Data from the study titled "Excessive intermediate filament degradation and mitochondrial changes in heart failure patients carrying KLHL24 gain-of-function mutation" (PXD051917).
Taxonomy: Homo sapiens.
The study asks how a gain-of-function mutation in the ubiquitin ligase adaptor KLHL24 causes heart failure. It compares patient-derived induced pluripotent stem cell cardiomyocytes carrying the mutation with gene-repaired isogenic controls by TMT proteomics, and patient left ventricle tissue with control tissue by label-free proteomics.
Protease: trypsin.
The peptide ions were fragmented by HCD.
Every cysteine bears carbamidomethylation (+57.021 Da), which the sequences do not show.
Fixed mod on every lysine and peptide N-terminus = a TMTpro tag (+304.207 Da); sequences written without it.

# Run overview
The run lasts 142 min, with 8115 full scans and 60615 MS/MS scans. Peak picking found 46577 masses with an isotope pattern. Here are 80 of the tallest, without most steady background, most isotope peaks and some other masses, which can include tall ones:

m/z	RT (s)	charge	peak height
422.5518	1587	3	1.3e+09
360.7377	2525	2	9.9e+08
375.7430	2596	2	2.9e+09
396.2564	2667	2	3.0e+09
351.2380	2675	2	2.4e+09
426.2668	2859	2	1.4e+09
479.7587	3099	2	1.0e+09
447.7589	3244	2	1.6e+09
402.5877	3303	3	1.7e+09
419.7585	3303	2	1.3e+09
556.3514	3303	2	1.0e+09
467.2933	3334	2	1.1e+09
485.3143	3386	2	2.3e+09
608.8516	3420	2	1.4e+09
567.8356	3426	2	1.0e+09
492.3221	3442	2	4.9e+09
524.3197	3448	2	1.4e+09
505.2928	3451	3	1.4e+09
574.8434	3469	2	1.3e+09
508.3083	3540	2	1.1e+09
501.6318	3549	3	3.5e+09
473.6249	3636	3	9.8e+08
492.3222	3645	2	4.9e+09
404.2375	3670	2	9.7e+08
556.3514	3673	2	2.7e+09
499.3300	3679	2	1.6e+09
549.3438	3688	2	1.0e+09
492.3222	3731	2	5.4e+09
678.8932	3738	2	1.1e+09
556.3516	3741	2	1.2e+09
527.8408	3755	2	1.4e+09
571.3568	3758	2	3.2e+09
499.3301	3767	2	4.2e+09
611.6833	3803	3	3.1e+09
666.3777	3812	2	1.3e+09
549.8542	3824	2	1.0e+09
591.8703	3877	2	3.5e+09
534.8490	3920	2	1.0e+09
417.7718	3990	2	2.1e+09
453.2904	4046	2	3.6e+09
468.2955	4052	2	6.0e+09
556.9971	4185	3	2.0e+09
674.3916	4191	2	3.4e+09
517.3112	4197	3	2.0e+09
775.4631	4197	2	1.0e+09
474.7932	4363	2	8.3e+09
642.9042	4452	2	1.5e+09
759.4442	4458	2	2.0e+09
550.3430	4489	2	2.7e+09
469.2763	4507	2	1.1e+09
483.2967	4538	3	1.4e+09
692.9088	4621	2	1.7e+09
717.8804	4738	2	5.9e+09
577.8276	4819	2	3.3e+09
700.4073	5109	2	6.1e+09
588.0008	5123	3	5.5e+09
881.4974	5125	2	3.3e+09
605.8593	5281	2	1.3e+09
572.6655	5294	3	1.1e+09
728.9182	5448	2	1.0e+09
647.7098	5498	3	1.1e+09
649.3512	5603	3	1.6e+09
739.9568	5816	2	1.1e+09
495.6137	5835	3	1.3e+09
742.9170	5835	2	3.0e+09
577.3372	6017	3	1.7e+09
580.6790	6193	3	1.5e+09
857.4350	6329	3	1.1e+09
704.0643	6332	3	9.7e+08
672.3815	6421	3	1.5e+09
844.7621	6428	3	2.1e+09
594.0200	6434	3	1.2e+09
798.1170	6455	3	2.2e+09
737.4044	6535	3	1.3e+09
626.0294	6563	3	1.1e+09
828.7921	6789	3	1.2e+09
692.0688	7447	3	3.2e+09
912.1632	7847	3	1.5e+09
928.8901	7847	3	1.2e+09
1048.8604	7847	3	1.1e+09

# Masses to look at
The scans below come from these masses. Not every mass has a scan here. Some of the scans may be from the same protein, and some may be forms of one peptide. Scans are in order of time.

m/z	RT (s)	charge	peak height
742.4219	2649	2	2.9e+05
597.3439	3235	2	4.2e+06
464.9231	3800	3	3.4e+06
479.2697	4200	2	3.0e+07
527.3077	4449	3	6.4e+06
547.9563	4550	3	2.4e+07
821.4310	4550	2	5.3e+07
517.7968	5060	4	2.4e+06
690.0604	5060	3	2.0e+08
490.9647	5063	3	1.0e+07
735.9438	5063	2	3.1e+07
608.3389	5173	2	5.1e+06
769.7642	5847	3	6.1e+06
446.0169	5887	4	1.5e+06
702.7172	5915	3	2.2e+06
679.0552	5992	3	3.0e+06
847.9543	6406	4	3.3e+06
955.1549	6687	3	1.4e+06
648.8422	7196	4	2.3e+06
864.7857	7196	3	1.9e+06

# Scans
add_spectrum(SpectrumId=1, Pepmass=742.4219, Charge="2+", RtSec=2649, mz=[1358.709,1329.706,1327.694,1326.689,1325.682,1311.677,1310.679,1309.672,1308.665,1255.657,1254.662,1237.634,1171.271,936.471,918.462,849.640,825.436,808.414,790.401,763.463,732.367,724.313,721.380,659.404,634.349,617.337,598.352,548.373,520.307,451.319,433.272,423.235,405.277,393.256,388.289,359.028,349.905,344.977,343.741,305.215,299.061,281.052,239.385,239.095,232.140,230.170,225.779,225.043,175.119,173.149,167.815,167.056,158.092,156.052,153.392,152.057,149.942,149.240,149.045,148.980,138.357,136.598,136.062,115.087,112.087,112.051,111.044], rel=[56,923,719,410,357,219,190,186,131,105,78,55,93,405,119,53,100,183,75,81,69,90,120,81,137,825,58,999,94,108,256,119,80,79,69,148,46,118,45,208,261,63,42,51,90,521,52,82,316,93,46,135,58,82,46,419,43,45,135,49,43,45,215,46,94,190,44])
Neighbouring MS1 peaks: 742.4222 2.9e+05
What it could be:
1. QSNSSQPK, probability 99%
Fragment assignments:
- 451.32: y1
- 548.37: y2
- 763.46: y4
- 433.27: b1
- 520.31: b2
- 634.35: b3
- 721.38: b4
- 808.41: b5
- 936.47: b6
- 659.40: y3-NH3
- 790.40: b5-H2O
- 918.46: b6-H2O
- 405.28: a1
- 305.22: whole tag

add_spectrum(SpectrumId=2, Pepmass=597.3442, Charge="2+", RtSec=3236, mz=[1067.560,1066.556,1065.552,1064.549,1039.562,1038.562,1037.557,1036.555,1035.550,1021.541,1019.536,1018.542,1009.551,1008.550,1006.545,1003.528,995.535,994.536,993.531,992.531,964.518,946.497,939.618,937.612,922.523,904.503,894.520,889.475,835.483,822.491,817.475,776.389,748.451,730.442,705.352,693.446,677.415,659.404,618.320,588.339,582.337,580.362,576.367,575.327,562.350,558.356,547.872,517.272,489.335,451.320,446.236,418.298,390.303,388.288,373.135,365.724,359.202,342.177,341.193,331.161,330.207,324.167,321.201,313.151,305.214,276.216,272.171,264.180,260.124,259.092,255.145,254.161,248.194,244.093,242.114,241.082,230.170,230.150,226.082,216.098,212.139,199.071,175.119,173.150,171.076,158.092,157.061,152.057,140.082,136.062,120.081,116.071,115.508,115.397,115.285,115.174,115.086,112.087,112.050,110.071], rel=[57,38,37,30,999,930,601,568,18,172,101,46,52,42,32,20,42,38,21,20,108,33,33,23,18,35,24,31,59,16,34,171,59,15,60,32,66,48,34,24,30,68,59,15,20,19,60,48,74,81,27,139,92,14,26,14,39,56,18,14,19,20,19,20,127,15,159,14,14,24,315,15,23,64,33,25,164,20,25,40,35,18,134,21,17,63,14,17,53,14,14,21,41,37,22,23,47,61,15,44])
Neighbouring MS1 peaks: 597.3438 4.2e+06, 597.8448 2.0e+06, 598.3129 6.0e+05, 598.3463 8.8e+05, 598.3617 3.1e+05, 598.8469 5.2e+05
What it could be:
1. IASTASSPR, probability 99%
Fragment assignments:
- 175.12: y1
- 272.17: y2
- 359.20: y3
- 446.24: y4
- 517.27: y5
- 618.32: y6
- 705.35: y7
- 776.39: y8
- 418.30: b1
- 489.34: b2
- 576.37: b3
- 677.42: b4
- 748.45: b5
- 835.48: b6
- 922.52: b7
- 158.09: y1-NH3
- 254.16: y2-H2O
- 255.15: y2-NH3
- 341.19: y3-H2O
- 342.18: y3-NH3
- 558.36: b3-H2O
- 659.40: b4-H2O
- 730.44: b5-H2O
- 817.48: b6-H2O
- 904.50: b7-H2O
- 390.30: a1
- 894.52: a7
- 588.34: precursor-H2O²⁺
- 242.11: internal AST-H2O
- 260.12: internal AST
- 331.16: internal ASTA
- 112.09: immonium R-NH3
- 305.21: whole tag

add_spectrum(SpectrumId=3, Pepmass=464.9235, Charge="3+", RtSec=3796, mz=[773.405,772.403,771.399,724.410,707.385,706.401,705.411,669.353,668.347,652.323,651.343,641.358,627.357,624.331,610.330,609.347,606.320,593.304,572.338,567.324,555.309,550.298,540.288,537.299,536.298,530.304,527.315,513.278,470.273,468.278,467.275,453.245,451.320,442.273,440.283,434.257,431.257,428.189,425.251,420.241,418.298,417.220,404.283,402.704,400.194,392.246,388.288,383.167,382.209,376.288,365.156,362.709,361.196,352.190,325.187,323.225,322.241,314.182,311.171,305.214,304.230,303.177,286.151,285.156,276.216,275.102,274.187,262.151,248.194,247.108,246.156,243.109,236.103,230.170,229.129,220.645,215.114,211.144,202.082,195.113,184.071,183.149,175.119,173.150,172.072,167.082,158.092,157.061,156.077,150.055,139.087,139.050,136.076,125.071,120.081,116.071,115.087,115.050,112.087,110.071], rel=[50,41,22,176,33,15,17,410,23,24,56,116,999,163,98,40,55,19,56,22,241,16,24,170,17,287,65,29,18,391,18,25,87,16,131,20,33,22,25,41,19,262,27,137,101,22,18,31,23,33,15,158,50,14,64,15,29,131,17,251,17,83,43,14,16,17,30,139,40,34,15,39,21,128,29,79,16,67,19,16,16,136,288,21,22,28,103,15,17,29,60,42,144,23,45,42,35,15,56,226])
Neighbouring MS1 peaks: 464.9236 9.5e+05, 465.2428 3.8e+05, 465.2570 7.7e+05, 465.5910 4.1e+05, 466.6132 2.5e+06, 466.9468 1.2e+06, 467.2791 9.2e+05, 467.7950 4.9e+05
What it could be:
1. YSNPPLNGAR, probability 99%
Fragment assignments:
- 175.12: y1
- 246.16: y2
- 303.18: y3
- 417.22: y4
- 530.30: y5
- 627.36: y6
- 314.18: y6²⁺
- 724.41: y7
- 362.71: y7²⁺
- 468.28: b1
- 555.31: b2
- 669.35: b3
- 158.09: y1-NH3
- 229.13: y2-NH3
- 286.15: y3-NH3
- 400.19: y4-NH3
- 513.28: y5-NH3
- 610.33: y6-NH3
- 707.39: y7-NH3
- 537.30: b2-H2O
- 651.34: b3-H2O
- 652.32: b3-NH3
- 440.28: a1
- 527.32: a2
- 641.36: a3
- 172.07: internal NG
- 183.15: internal PL-CO
- 184.07: internal SN-H2O
- 195.11: internal PP
- 202.08: internal SN
- 211.14: internal PL
- 243.11: internal NGA
- 285.16: internal LNG
- 325.19: internal PLN
- 382.21: internal PLNG
- 453.25: internal PLNGA
- 550.30: internal PPLNGA
- 112.09: immonium R-NH3
- 136.08: immonium Y
- 305.21: whole tag

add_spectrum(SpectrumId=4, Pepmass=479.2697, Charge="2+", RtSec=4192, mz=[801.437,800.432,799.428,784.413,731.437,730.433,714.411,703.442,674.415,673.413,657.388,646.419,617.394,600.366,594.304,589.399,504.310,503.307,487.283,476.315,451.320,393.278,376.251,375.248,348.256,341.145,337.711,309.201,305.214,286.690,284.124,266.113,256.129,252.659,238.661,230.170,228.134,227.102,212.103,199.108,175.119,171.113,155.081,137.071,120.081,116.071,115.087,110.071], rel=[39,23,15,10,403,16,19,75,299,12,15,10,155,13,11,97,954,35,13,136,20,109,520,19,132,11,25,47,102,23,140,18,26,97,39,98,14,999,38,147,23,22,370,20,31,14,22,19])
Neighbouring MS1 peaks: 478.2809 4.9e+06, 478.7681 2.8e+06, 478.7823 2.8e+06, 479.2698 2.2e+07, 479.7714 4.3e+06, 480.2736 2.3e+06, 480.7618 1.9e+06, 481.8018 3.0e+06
What it could be: no confident match

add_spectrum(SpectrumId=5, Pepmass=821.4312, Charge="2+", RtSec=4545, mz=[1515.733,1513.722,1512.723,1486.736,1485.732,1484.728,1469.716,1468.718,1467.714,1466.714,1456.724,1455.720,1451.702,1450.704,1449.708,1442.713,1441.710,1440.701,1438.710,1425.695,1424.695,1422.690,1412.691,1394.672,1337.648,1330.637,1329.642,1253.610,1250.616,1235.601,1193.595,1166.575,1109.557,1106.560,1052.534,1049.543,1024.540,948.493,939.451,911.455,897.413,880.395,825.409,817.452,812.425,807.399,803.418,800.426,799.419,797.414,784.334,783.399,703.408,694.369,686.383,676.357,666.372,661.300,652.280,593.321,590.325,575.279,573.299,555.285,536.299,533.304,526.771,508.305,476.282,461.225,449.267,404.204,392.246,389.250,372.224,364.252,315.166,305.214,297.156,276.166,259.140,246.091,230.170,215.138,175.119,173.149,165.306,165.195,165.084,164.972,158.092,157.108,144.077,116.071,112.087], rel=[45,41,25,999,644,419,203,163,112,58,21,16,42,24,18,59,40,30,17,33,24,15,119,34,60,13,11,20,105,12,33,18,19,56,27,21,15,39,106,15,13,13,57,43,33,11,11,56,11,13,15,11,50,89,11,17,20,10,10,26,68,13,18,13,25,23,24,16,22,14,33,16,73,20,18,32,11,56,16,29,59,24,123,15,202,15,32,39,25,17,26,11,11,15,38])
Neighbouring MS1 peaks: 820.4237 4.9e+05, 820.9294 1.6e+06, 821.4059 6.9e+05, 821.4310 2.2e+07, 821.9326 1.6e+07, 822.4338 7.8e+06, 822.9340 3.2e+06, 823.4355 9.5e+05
What it could be:
1. SGSGTMNLGGSLTR, probability 99%
Fragment assignments:
- 175.12: y1
- 276.17: y2
- 389.25: y3
- 476.28: y4
- 533.30: y5
- 590.33: y6
- 703.41: y7
- 817.45: y8
- 948.49: y9
- 1049.54: y10
- 1106.56: y11
- 1193.60: y12
- 1250.62: y13
- 392.25: b1
- 449.27: b2
- 536.30: b3
- 593.32: b4
- 694.37: b5
- 825.41: b6
- 939.45: b7
- 1052.53: b8
- 1109.56: b9
- 1166.58: b10
- 1253.61: b11
- 157.11: y1-H2O
- 158.09: y1-NH3
- 259.14: y2-NH3
- 372.22: y3-NH3
- 573.30: y6-NH3
- 686.38: y7-NH3
- 800.43: y8-NH3
- 676.36: b5-H2O
- 807.40: b6-H2O
- 1235.60: b11-H2O
- 1450.70: b13-NH3
- 364.25: a1
- 508.31: a3
- 666.37: a5
- 797.41: a6
- 911.46: a7
- 1024.54: a8
- 812.43: precursor-H2O²⁺
- 315.17: internal LGGS
- 112.09: immonium R-NH3
- 305.21: whole tag
- 1451.70: b13-NH3 isotope

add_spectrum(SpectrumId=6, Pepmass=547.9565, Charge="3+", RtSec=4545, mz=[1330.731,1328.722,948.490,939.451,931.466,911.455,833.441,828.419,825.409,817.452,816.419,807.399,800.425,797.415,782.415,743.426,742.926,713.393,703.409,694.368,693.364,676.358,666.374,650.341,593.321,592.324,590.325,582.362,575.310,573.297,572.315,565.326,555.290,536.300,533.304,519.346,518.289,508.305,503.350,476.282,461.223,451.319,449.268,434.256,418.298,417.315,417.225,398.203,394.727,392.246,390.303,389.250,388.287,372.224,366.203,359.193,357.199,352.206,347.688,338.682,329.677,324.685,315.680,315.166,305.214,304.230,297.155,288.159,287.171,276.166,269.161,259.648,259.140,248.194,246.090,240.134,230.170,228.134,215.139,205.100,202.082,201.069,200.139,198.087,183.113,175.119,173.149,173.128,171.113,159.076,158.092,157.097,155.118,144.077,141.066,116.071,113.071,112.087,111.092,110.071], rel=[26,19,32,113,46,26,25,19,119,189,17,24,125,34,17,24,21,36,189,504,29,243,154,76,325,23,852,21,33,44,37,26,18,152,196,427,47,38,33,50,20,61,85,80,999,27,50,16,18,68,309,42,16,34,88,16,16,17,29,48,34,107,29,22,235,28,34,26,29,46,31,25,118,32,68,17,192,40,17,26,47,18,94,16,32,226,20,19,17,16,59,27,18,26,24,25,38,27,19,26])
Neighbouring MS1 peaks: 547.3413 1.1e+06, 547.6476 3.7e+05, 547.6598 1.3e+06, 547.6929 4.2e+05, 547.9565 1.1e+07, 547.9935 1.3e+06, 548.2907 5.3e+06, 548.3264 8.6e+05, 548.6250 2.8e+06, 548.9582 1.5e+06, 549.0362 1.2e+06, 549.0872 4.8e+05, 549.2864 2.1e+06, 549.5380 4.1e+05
The same neutral mass as scan 5, at another charge and at about the same time. The peaks in common include scan 5's y2, y3, y4, y5, y6, y7, y8 and y9.
What it could be:
1. SGSGTMNLGGSLTR, probability 99%
Fragment assignments:
- 175.12: y1
- 276.17: y2
- 389.25: y3
- 476.28: y4
- 533.30: y5
- 590.33: y6
- 703.41: y7
- 352.21: y7²⁺
- 817.45: y8
- 948.49: y9
- 392.25: b1
- 449.27: b2
- 536.30: b3
- 593.32: b4
- 694.37: b5
- 825.41: b6
- 939.45: b7
- 158.09: y1-NH3
- 259.14: y2-NH3
- 372.22: y3-NH3
- 572.32: y6-H2O
- 573.30: y6-NH3
- 800.43: y8-NH3
- 931.47: y9-NH3
- 518.29: b3-H2O
- 575.31: b4-H2O
- 676.36: b5-H2O
- 807.40: b6-H2O
- 508.31: a3
- 565.33: a4
- 666.37: a5
- 797.42: a6
- 911.46: a7
- 141.07: internal GT-H2O
- 159.08: internal GT
- 171.11: internal LG
- 200.14: internal NL-CO
- 202.08: internal GSG
- 215.14: internal LT
- 228.13: internal NL
- 246.09: internal MN
- 315.17: internal LGGS
- 359.19: internal GSLT
- 112.09: immonium R-NH3
- 305.21: whole tag

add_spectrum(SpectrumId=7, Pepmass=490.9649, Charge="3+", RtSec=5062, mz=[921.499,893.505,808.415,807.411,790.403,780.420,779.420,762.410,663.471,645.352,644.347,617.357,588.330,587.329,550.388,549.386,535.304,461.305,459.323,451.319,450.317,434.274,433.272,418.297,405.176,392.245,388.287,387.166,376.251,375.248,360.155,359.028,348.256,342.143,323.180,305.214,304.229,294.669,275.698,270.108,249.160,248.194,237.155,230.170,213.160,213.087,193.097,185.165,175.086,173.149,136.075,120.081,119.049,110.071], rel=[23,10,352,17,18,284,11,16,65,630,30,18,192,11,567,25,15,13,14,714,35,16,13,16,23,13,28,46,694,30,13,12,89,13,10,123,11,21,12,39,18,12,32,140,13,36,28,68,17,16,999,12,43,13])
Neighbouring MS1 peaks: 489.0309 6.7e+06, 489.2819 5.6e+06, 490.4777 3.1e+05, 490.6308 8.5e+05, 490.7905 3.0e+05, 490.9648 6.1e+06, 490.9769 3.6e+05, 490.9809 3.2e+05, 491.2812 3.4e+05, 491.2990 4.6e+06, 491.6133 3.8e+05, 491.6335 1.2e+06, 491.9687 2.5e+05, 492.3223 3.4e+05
What it could be:
1. APDGYIVK, probability 99%
Fragment assignments:
- 451.32: y1
- 550.39: y2
- 275.70: y2²⁺
- 663.47: y3
- 376.25: b1
- 588.33: b3
- 645.35: b4
- 808.42: b5
- 921.50: b6
- 790.40: b5-H2O
- 348.26: a1
- 617.36: a4
- 780.42: a5
- 893.51: a6
- 185.17: internal IV-CO
- 213.09: internal PD
- 213.16: internal IV
- 270.11: internal PDG
- 136.08: immonium Y
- 305.21: whole tag

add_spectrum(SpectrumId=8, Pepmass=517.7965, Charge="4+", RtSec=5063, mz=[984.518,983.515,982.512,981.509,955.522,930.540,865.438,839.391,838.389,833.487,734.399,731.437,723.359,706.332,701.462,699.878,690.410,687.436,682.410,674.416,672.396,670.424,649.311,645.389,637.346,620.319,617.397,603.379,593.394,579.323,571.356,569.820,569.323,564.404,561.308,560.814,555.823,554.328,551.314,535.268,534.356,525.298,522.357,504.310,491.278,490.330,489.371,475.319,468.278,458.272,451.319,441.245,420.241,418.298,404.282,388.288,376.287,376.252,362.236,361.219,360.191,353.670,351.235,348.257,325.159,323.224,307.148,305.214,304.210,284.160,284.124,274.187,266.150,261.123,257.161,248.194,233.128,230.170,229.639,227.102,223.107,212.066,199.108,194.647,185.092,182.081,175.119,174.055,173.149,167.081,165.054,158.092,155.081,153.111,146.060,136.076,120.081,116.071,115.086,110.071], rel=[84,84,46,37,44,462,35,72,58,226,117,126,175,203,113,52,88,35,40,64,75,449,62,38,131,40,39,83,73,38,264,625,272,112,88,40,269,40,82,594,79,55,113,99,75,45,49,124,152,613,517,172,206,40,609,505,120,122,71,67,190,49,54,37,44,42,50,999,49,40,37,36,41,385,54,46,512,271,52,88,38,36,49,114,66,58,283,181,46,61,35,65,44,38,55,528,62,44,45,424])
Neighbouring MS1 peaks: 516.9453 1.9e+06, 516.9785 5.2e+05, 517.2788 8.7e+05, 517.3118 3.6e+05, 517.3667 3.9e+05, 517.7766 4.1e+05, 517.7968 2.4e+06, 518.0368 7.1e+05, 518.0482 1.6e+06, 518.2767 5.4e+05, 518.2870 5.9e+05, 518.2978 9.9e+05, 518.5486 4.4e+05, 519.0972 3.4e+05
What it could be:
1. DDNGKPYVLPSVR, probability 99%
Fragment assignments:
- 175.12: y1
- 274.19: y2
- 361.22: y3
- 458.27: y4
- 229.64: y4²⁺
- 571.36: y5
- 670.42: y6
- 833.49: y7
- 930.54: y8
- 420.24: b1
- 535.27: b2
- 649.31: b3
- 706.33: b4
- 569.82: b5²⁺
- 699.88: b7²⁺
- 158.09: y1-NH3
- 257.16: y2-NH3
- 441.25: y4-NH3
- 554.33: y5-NH3
- 560.81: b5-H2O²⁺
- 561.31: b5-NH3²⁺
- 266.15: internal PSV-H2O
- 284.16: internal PSV
- 360.19: internal PYV
- 136.08: immonium Y
- 305.21: whole tag

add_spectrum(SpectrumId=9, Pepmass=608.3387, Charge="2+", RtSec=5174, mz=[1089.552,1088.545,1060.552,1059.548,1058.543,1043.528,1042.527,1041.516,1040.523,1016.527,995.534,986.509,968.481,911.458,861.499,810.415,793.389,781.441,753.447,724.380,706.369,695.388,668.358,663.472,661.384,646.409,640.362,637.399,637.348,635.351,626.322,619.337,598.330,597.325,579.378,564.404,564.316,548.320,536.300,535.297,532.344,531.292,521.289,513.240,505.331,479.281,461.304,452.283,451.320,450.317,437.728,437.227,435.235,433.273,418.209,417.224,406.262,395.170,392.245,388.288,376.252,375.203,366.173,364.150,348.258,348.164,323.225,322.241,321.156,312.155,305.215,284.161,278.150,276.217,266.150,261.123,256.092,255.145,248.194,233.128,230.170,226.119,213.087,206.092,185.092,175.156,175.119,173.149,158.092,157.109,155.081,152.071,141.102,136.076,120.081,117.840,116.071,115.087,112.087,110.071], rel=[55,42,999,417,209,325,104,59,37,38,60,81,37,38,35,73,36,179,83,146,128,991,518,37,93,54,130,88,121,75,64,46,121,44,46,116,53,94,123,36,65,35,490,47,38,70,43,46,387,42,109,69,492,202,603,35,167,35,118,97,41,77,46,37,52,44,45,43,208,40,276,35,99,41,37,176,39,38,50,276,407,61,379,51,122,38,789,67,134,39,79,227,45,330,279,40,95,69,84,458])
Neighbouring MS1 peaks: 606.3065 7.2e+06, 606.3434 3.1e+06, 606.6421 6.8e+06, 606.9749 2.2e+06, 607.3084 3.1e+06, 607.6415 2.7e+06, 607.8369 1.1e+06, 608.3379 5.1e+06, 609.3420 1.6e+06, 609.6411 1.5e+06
What it could be:
1. TDFIPYR, probability 98%
Fragment assignments:
- 175.12: y1
- 435.24: y3
- 548.32: y4
- 695.39: y5
- 810.42: y6
- 406.26: b1
- 521.29: b2
- 668.36: b3
- 781.44: b4
- 157.11: y1-H2O
- 158.09: y1-NH3
- 321.16: y2-NH3
- 417.22: y3-H2O
- 418.21: y3-NH3
- 531.29: y4-NH3
- 266.15: y4-NH3²⁺
- 793.39: y6-NH3
- 640.36: a3
- 753.45: a4
- 112.09: immonium R-NH3
- 120.08: immonium F
- 136.08: immonium Y
- 305.22: whole tag

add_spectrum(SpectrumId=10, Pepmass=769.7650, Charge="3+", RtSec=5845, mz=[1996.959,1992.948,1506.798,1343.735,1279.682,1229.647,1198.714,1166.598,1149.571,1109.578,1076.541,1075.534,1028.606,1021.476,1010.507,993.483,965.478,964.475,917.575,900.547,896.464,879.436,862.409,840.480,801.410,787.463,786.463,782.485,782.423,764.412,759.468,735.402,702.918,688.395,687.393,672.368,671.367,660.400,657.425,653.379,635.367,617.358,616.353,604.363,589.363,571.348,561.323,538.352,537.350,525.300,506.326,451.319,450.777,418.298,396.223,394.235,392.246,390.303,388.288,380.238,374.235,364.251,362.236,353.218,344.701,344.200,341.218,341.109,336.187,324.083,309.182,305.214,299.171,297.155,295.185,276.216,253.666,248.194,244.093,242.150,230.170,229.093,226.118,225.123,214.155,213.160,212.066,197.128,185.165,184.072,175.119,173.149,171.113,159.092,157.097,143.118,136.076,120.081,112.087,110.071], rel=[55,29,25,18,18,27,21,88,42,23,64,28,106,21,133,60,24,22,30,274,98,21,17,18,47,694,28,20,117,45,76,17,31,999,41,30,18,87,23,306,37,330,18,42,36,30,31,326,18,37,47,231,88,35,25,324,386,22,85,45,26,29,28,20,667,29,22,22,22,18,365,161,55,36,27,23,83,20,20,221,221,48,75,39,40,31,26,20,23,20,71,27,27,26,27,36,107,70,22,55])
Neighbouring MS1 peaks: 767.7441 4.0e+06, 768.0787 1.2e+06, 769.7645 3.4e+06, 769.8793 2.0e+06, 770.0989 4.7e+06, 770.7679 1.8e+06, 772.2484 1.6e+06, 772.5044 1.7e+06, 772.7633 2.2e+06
What it could be:
1. SPQAVLQLGVNNEDSK, probability 99%
Fragment assignments:
- 451.32: y1
- 538.35: y2
- 653.38: y3
- 782.42: y4
- 896.46: y5
- 1010.51: y6
- 1109.58: y7
- 1166.60: y8
- 1279.68: y9
- 392.25: b1
- 617.36: b3
- 688.40: b4
- 787.46: b5
- 900.55: b6
- 1028.61: b7
- 1198.71: b9
- 635.37: y3-H2O
- 764.41: y4-H2O
- 879.44: y5-NH3
- 993.48: y6-NH3
- 1149.57: y8-NH3
- 671.37: b4-NH3
- 364.25: a1
- 589.36: a3
- 660.40: a4
- 759.47: a5
- 143.12: internal AV-CO
- 157.10: internal GV
- 171.11: internal AV
- 185.17: internal VL-CO
- 213.16: internal VL
- 214.16: internal LQ-CO
- 226.12: internal PQ
- 229.09: internal NN
- 242.15: internal LQ
- 244.09: internal NE
- 297.16: internal PQA
- 299.17: internal QAV
- 341.22: internal VLQ
- 396.22: internal PQAV
- 305.21: whole tag
Apparently also in the isolation window: GYFEYIEENKYSR (3+), giving y1 175.12, b2 525.30, b3 672.37, b4 801.41, b5 964.48, y7 1229.65

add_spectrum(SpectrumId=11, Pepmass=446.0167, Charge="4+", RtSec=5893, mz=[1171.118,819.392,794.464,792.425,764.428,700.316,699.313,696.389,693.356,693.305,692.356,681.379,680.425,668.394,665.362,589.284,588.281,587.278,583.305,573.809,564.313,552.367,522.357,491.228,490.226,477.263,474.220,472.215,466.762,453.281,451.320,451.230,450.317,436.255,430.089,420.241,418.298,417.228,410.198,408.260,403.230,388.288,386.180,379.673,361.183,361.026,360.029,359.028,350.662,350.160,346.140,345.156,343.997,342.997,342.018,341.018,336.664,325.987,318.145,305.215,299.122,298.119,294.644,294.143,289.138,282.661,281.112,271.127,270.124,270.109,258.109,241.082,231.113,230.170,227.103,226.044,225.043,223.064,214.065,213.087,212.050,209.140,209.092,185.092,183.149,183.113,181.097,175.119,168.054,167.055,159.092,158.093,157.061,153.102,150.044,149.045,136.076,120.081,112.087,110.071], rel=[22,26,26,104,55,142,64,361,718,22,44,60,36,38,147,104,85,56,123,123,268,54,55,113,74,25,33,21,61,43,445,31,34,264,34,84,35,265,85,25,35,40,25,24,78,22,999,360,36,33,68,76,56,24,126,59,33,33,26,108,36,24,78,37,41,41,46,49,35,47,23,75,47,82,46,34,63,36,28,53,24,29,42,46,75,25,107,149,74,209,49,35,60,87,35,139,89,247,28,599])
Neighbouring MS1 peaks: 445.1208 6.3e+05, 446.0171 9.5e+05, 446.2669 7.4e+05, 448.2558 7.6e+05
What it could be:
1. DYIHVVDLAK, probability 99%
Fragment assignments:
- 451.32: y1
- 522.36: y2
- 420.24: b1
- 583.31: b2
- 696.39: b3
- 417.23: b4²⁺
- 466.76: b5²⁺
- 573.81: b7²⁺
- 668.39: a3
- 451.23: internal HVVD
- 110.07: immonium H
- 136.08: immonium Y
- 305.22: whole tag

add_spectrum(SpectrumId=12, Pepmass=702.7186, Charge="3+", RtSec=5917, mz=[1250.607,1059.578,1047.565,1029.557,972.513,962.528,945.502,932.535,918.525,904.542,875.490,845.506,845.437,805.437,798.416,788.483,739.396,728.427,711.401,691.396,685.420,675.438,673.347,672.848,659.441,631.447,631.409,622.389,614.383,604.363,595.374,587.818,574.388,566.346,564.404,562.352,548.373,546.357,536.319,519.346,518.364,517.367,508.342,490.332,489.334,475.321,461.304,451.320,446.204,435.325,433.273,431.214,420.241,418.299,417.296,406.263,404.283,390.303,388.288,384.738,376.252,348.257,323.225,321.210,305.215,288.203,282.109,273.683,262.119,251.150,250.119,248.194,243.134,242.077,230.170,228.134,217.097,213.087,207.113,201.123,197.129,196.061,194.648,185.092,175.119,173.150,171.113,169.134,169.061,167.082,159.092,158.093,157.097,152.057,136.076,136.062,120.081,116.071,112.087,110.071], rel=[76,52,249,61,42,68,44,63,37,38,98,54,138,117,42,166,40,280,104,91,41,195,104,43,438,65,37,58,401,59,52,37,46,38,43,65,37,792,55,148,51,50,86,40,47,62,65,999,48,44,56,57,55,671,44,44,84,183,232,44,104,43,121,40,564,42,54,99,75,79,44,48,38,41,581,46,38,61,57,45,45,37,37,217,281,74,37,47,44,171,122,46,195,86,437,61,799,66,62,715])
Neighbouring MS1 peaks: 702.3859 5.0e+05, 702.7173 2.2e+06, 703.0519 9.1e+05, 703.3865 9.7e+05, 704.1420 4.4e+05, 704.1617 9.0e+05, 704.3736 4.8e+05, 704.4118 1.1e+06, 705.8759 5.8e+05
What it could be:
1. LQIEGSDPSFNYK, probability 99%
Fragment assignments:
- 451.32: y1
- 614.38: y2
- 728.43: y3
- 875.49: y4
- 962.53: y5
- 1059.58: y6
- 418.30: b1
- 546.36: b2
- 659.44: b3
- 788.48: b4
- 845.51: b5
- 932.54: b6
- 1047.57: b7
- 711.40: y3-NH3
- 945.50: y5-NH3
- 1029.56: b7-H2O
- 390.30: a1
- 518.36: a2
- 631.45: a3
- 904.54: a6
- 157.10: internal PS-CO
- 167.08: internal PS-H2O
- 185.09: internal PS
- 213.09: internal DP
- 243.13: internal IE
- 262.12: internal FN
- 446.20: internal PSFN
- 120.08: immonium F
- 136.08: immonium Y
- 305.22: whole tag

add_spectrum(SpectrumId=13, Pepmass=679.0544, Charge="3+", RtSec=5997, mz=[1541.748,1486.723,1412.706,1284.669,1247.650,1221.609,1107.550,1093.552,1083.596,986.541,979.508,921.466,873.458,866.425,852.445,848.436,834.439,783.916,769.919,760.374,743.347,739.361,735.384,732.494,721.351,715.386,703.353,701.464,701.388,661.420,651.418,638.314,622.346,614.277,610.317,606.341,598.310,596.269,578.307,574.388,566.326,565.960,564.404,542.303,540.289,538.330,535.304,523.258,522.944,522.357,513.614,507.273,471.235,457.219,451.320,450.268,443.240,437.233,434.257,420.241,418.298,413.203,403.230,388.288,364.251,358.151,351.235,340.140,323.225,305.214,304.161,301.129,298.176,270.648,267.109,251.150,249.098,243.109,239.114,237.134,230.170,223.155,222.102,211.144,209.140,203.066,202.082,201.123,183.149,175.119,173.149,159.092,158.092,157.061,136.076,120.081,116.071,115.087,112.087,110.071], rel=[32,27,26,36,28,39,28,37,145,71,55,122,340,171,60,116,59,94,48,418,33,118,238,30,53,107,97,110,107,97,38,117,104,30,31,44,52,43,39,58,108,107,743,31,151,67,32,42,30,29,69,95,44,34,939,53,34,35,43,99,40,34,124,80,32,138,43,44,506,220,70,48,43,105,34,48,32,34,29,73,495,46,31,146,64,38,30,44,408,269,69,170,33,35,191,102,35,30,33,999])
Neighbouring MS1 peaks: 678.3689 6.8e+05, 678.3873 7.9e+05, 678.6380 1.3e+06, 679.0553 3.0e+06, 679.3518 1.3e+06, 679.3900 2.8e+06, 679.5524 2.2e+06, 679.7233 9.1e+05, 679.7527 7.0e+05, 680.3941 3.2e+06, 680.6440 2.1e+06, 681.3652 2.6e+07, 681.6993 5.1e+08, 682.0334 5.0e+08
What it could be:
1. ETAEMLNQLHIK, probability 99%
Fragment assignments:
- 451.32: y1
- 564.40: y2
- 701.46: y3
- 351.24: y3²⁺
- 434.26: b1
- 535.30: b2
- 606.34: b3
- 735.38: b4
- 866.43: b5
- 979.51: b6
- 1093.55: b7
- 1221.61: b8
- 783.92: b11-H2O²⁺
- 110.07: immonium H
- 305.21: whole tag

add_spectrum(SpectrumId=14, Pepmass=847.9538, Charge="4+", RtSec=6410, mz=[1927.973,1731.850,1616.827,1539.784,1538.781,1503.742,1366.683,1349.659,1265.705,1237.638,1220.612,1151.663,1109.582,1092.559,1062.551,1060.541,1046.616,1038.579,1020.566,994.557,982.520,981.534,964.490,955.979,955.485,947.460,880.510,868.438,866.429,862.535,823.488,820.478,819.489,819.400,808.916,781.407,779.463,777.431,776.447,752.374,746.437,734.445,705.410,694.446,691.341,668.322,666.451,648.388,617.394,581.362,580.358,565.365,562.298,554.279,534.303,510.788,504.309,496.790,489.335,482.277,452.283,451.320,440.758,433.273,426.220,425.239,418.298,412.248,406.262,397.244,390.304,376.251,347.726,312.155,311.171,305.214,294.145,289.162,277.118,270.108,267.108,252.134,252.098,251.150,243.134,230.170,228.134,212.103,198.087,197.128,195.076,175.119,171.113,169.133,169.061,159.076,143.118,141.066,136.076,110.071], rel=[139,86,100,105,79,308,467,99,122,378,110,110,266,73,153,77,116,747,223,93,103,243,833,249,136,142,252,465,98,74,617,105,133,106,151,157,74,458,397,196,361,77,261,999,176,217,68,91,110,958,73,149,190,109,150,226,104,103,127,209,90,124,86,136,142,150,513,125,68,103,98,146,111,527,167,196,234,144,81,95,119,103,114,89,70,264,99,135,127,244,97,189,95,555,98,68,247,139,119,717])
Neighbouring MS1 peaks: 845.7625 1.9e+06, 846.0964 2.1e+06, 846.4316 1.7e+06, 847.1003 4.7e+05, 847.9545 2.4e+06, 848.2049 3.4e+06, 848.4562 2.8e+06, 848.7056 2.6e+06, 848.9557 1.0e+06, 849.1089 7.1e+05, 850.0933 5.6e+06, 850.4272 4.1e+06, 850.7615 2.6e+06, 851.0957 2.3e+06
What it could be:
1. LYLEGTGINPVPVDLHEQQLSLNQHNR, probability 99%
Fragment assignments:
- 175.12: y1
- 289.16: y2
- 426.22: y3
- 554.28: y4
- 668.32: y5
- 781.41: y6
- 868.44: y7
- 1109.58: y9
- 1237.64: y10
- 1366.68: y11
- 1503.74: y12
- 752.37: y12²⁺
- 1616.83: y13
- 808.92: y13²⁺
- 1731.85: y14
- 866.43: y14²⁺
- 1927.97: y16
- 964.49: y16²⁺
- 1062.55: y18²⁺
- 418.30: b1
- 581.36: b2
- 694.45: b3
- 823.49: b4
- 880.51: b5
- 1038.58: b7
- 1151.66: b8
- 1265.71: b9
- 1092.56: y9-NH3
- 1220.61: y10-NH3
- 1349.66: y11-NH3
- 955.49: y16-H2O²⁺
- 955.98: y16-NH3²⁺
- 1020.57: b7-H2O
- 390.30: a1
- 666.45: a3
- 141.07: internal GT-H2O
- 143.12: internal GI-CO
- 159.08: internal GT
- 169.13: internal PV-CO
- 171.11: internal GI
- 197.13: internal PV
- 212.10: internal NP
- 228.13: internal IN
- 243.13: internal LE
- 251.15: internal LH
- 267.11: internal HE
- 311.17: internal NPV
- 312.16: internal PVD
- 425.24: internal PVDL
- 562.30: internal PVDLH
- 691.34: internal PVDLHE
- 110.07: immonium H
- 136.08: immonium Y
- 305.21: whole tag

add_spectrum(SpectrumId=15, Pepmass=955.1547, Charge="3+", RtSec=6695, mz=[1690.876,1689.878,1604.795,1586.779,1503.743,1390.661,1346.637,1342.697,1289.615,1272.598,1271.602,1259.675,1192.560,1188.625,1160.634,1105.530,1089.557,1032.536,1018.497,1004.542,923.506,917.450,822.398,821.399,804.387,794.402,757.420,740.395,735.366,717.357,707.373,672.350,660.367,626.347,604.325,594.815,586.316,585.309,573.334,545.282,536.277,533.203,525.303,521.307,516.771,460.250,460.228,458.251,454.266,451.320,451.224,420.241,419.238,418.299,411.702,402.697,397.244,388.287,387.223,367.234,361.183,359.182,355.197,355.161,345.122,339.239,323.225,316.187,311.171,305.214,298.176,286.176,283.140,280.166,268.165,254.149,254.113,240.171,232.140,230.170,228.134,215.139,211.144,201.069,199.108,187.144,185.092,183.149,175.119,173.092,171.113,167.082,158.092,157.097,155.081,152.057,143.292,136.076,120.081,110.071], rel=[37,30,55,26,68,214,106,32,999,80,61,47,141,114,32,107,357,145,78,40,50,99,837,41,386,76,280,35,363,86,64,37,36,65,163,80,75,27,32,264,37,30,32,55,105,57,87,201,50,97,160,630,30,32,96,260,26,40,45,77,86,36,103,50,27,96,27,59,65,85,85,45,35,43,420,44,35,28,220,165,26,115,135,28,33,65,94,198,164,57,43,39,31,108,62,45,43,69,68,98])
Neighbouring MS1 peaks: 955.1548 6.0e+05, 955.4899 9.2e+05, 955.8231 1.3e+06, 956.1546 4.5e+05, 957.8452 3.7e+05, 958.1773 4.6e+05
What it could be:
1. DPSMSPLGVATLTPSSTCPSLVEGR, probability 99%
Fragment assignments:
- 175.12: y1
- 232.14: y2
- 361.18: y3
- 460.25: y4
- 573.33: y5
- 660.37: y6
- 757.42: y7
- 917.45: y8
- 1018.50: y9
- 1105.53: y10
- 1192.56: y11
- 1289.62: y12
- 1390.66: y13
- 1503.74: y14
- 1604.80: y15
- 420.24: b1
- 604.33: b3
- 735.37: b4
- 822.40: b5
- 1032.54: b7
- 1089.56: b8
- 1188.63: b9
- 158.09: y1-NH3
- 740.40: y7-NH3
- 1271.60: y12-H2O
- 1272.60: y12-NH3
- 1586.78: y15-H2O
- 586.32: b3-H2O
- 717.36: b4-H2O
- 804.39: b5-H2O
- 1342.70: b11-H2O
- 707.37: a4
- 794.40: a5
- 1004.54: a7
- 1160.63: a9
- 155.08: internal AT-H2O
- 157.10: internal GV
- 167.08: internal PS-H2O
- 171.11: internal LG
- 173.09: internal AT
- 183.15: internal PL-CO
- 185.09: internal PS
- 187.14: internal TL-CO
- 199.11: internal TP
- 211.14: internal PL
- 215.14: internal TL
- 228.13: internal GVA
- 268.17: internal PLG
- 280.17: internal SPL-H2O
- 286.18: internal ATL
- 298.18: internal SPL
- 316.19: internal TLT
- 345.12: internal CPS
- 355.20: internal SPLG
- 367.23: internal PLGV
- 387.22: internal ATLT
- 397.24: internal PSLV
- 533.20: internal PSSTC
- 305.21: whole tag

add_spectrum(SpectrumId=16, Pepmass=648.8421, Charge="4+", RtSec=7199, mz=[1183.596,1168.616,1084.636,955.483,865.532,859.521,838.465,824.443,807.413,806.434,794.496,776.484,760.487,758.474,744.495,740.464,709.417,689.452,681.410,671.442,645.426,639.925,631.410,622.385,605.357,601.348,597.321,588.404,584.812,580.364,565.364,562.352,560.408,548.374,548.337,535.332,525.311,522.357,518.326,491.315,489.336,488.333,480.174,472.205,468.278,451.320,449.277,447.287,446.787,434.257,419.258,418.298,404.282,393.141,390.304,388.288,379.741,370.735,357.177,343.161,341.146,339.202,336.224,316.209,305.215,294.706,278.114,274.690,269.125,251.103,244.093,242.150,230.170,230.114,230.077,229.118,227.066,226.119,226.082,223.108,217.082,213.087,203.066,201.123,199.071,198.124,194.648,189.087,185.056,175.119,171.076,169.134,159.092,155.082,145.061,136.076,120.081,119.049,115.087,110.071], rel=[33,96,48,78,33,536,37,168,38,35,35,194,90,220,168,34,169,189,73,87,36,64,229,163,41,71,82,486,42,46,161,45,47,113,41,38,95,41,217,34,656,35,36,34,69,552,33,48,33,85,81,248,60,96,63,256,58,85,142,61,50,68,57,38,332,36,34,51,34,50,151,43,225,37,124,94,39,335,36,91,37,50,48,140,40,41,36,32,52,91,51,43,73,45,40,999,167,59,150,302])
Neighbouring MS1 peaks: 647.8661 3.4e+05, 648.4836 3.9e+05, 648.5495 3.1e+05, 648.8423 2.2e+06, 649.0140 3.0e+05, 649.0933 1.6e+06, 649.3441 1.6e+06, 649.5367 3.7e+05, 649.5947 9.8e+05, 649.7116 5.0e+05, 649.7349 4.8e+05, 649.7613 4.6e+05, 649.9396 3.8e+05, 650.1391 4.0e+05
What it could be:
1. LAVTSYNDIQDLMDSGNK, probability 99%
Fragment assignments:
- 451.32: y1
- 565.36: y2
- 622.39: y3
- 709.42: y4
- 824.44: y5
- 955.48: y6
- 1183.60: y8
- 418.30: b1
- 489.34: b2
- 588.40: b3
- 689.45: b4
- 776.48: b5
- 1168.62: b8
- 548.34: y2-NH3
- 605.36: y3-NH3
- 806.43: y5-H2O
- 807.41: y5-NH3
- 671.44: b4-H2O
- 758.47: b5-H2O
- 390.30: a1
- 560.41: a3
- 145.06: internal SG
- 171.08: internal TS-H2O
- 185.06: internal DS-H2O
- 189.09: internal TS
- 201.12: internal VT
- 203.07: internal DS
- 223.11: internal SY-CO
- 229.12: internal DI
- 230.08: internal ND
- 242.15: internal IQ
- 244.09: internal QD
- 251.10: internal SY
- 278.11: internal YN
- 343.16: internal NDI
- 357.18: internal DIQ
- 393.14: internal YND
- 472.21: internal DIQD
- 480.17: internal SYND
- 136.08: immonium Y
- 305.22: whole tag

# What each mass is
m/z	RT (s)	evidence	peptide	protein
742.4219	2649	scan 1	QSNSSQPK	ANKRD50
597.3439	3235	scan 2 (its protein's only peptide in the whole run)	IASTASSPR	TNFRSF19 (rests on one peptide)
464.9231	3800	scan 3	YSNPPLNGAR	GOT2
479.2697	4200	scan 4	not assigned	-
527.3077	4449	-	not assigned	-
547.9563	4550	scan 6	SGSGTMNLGGSLTR	CAPZB
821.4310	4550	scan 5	SGSGTMNLGGSLTR	CAPZB
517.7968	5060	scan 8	DDNGKPYVLPSVR	GOT2
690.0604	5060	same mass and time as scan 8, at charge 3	DDNGKPYVLPSVR	GOT2
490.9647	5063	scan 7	APDGYIVK	DDX1
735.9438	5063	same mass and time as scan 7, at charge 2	APDGYIVK	DDX1
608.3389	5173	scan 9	TDFIPYR	KIF1A (or a close relative)
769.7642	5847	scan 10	SPQAVLQLGVNNEDSK	COMMD10
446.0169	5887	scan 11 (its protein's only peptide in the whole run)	DYIHVVDLAK	GALE (rests on one peptide)
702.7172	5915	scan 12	LQIEGSDPSFNYK	ANKRD50
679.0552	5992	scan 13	ETAEMLNQLHIK	ANKRD50
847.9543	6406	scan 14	LYLEGTGINPVPVDLHEQQLSLNQHNR	NADK2
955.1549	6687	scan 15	DPSMSPLGVATLTPSSTCPSLVEGR	KIF1A
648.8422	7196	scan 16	LAVTSYNDIQDLMDSGNK	KIF1A
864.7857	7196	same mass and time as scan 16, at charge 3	LAVTSYNDIQDLMDSGNK	KIF1A

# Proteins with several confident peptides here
- Scans 1, 12 and 13: 3 peptides of Ankyrin repeat domain-containing protein 50 (ANKRD50, Q9ULJ7). These scans cover residues 287-298, 1288-1295 and 1412-1424 of its 1429 residues.
- Scans 3 and 8: 2 peptides of Aspartate aminotransferase, mitochondrial (GOT2, P00505). These scans cover residues 69-81 and 316-325 of its 430 residues.
- Scans 9, 15 and 16: 3 peptides of Kinesin-like protein KIF1A (KIF1A, Q12756). These scans cover residues 184-201, 301-307 and 1491-1515 of its 1690 residues. 1 of the peptides could also come from a close relative.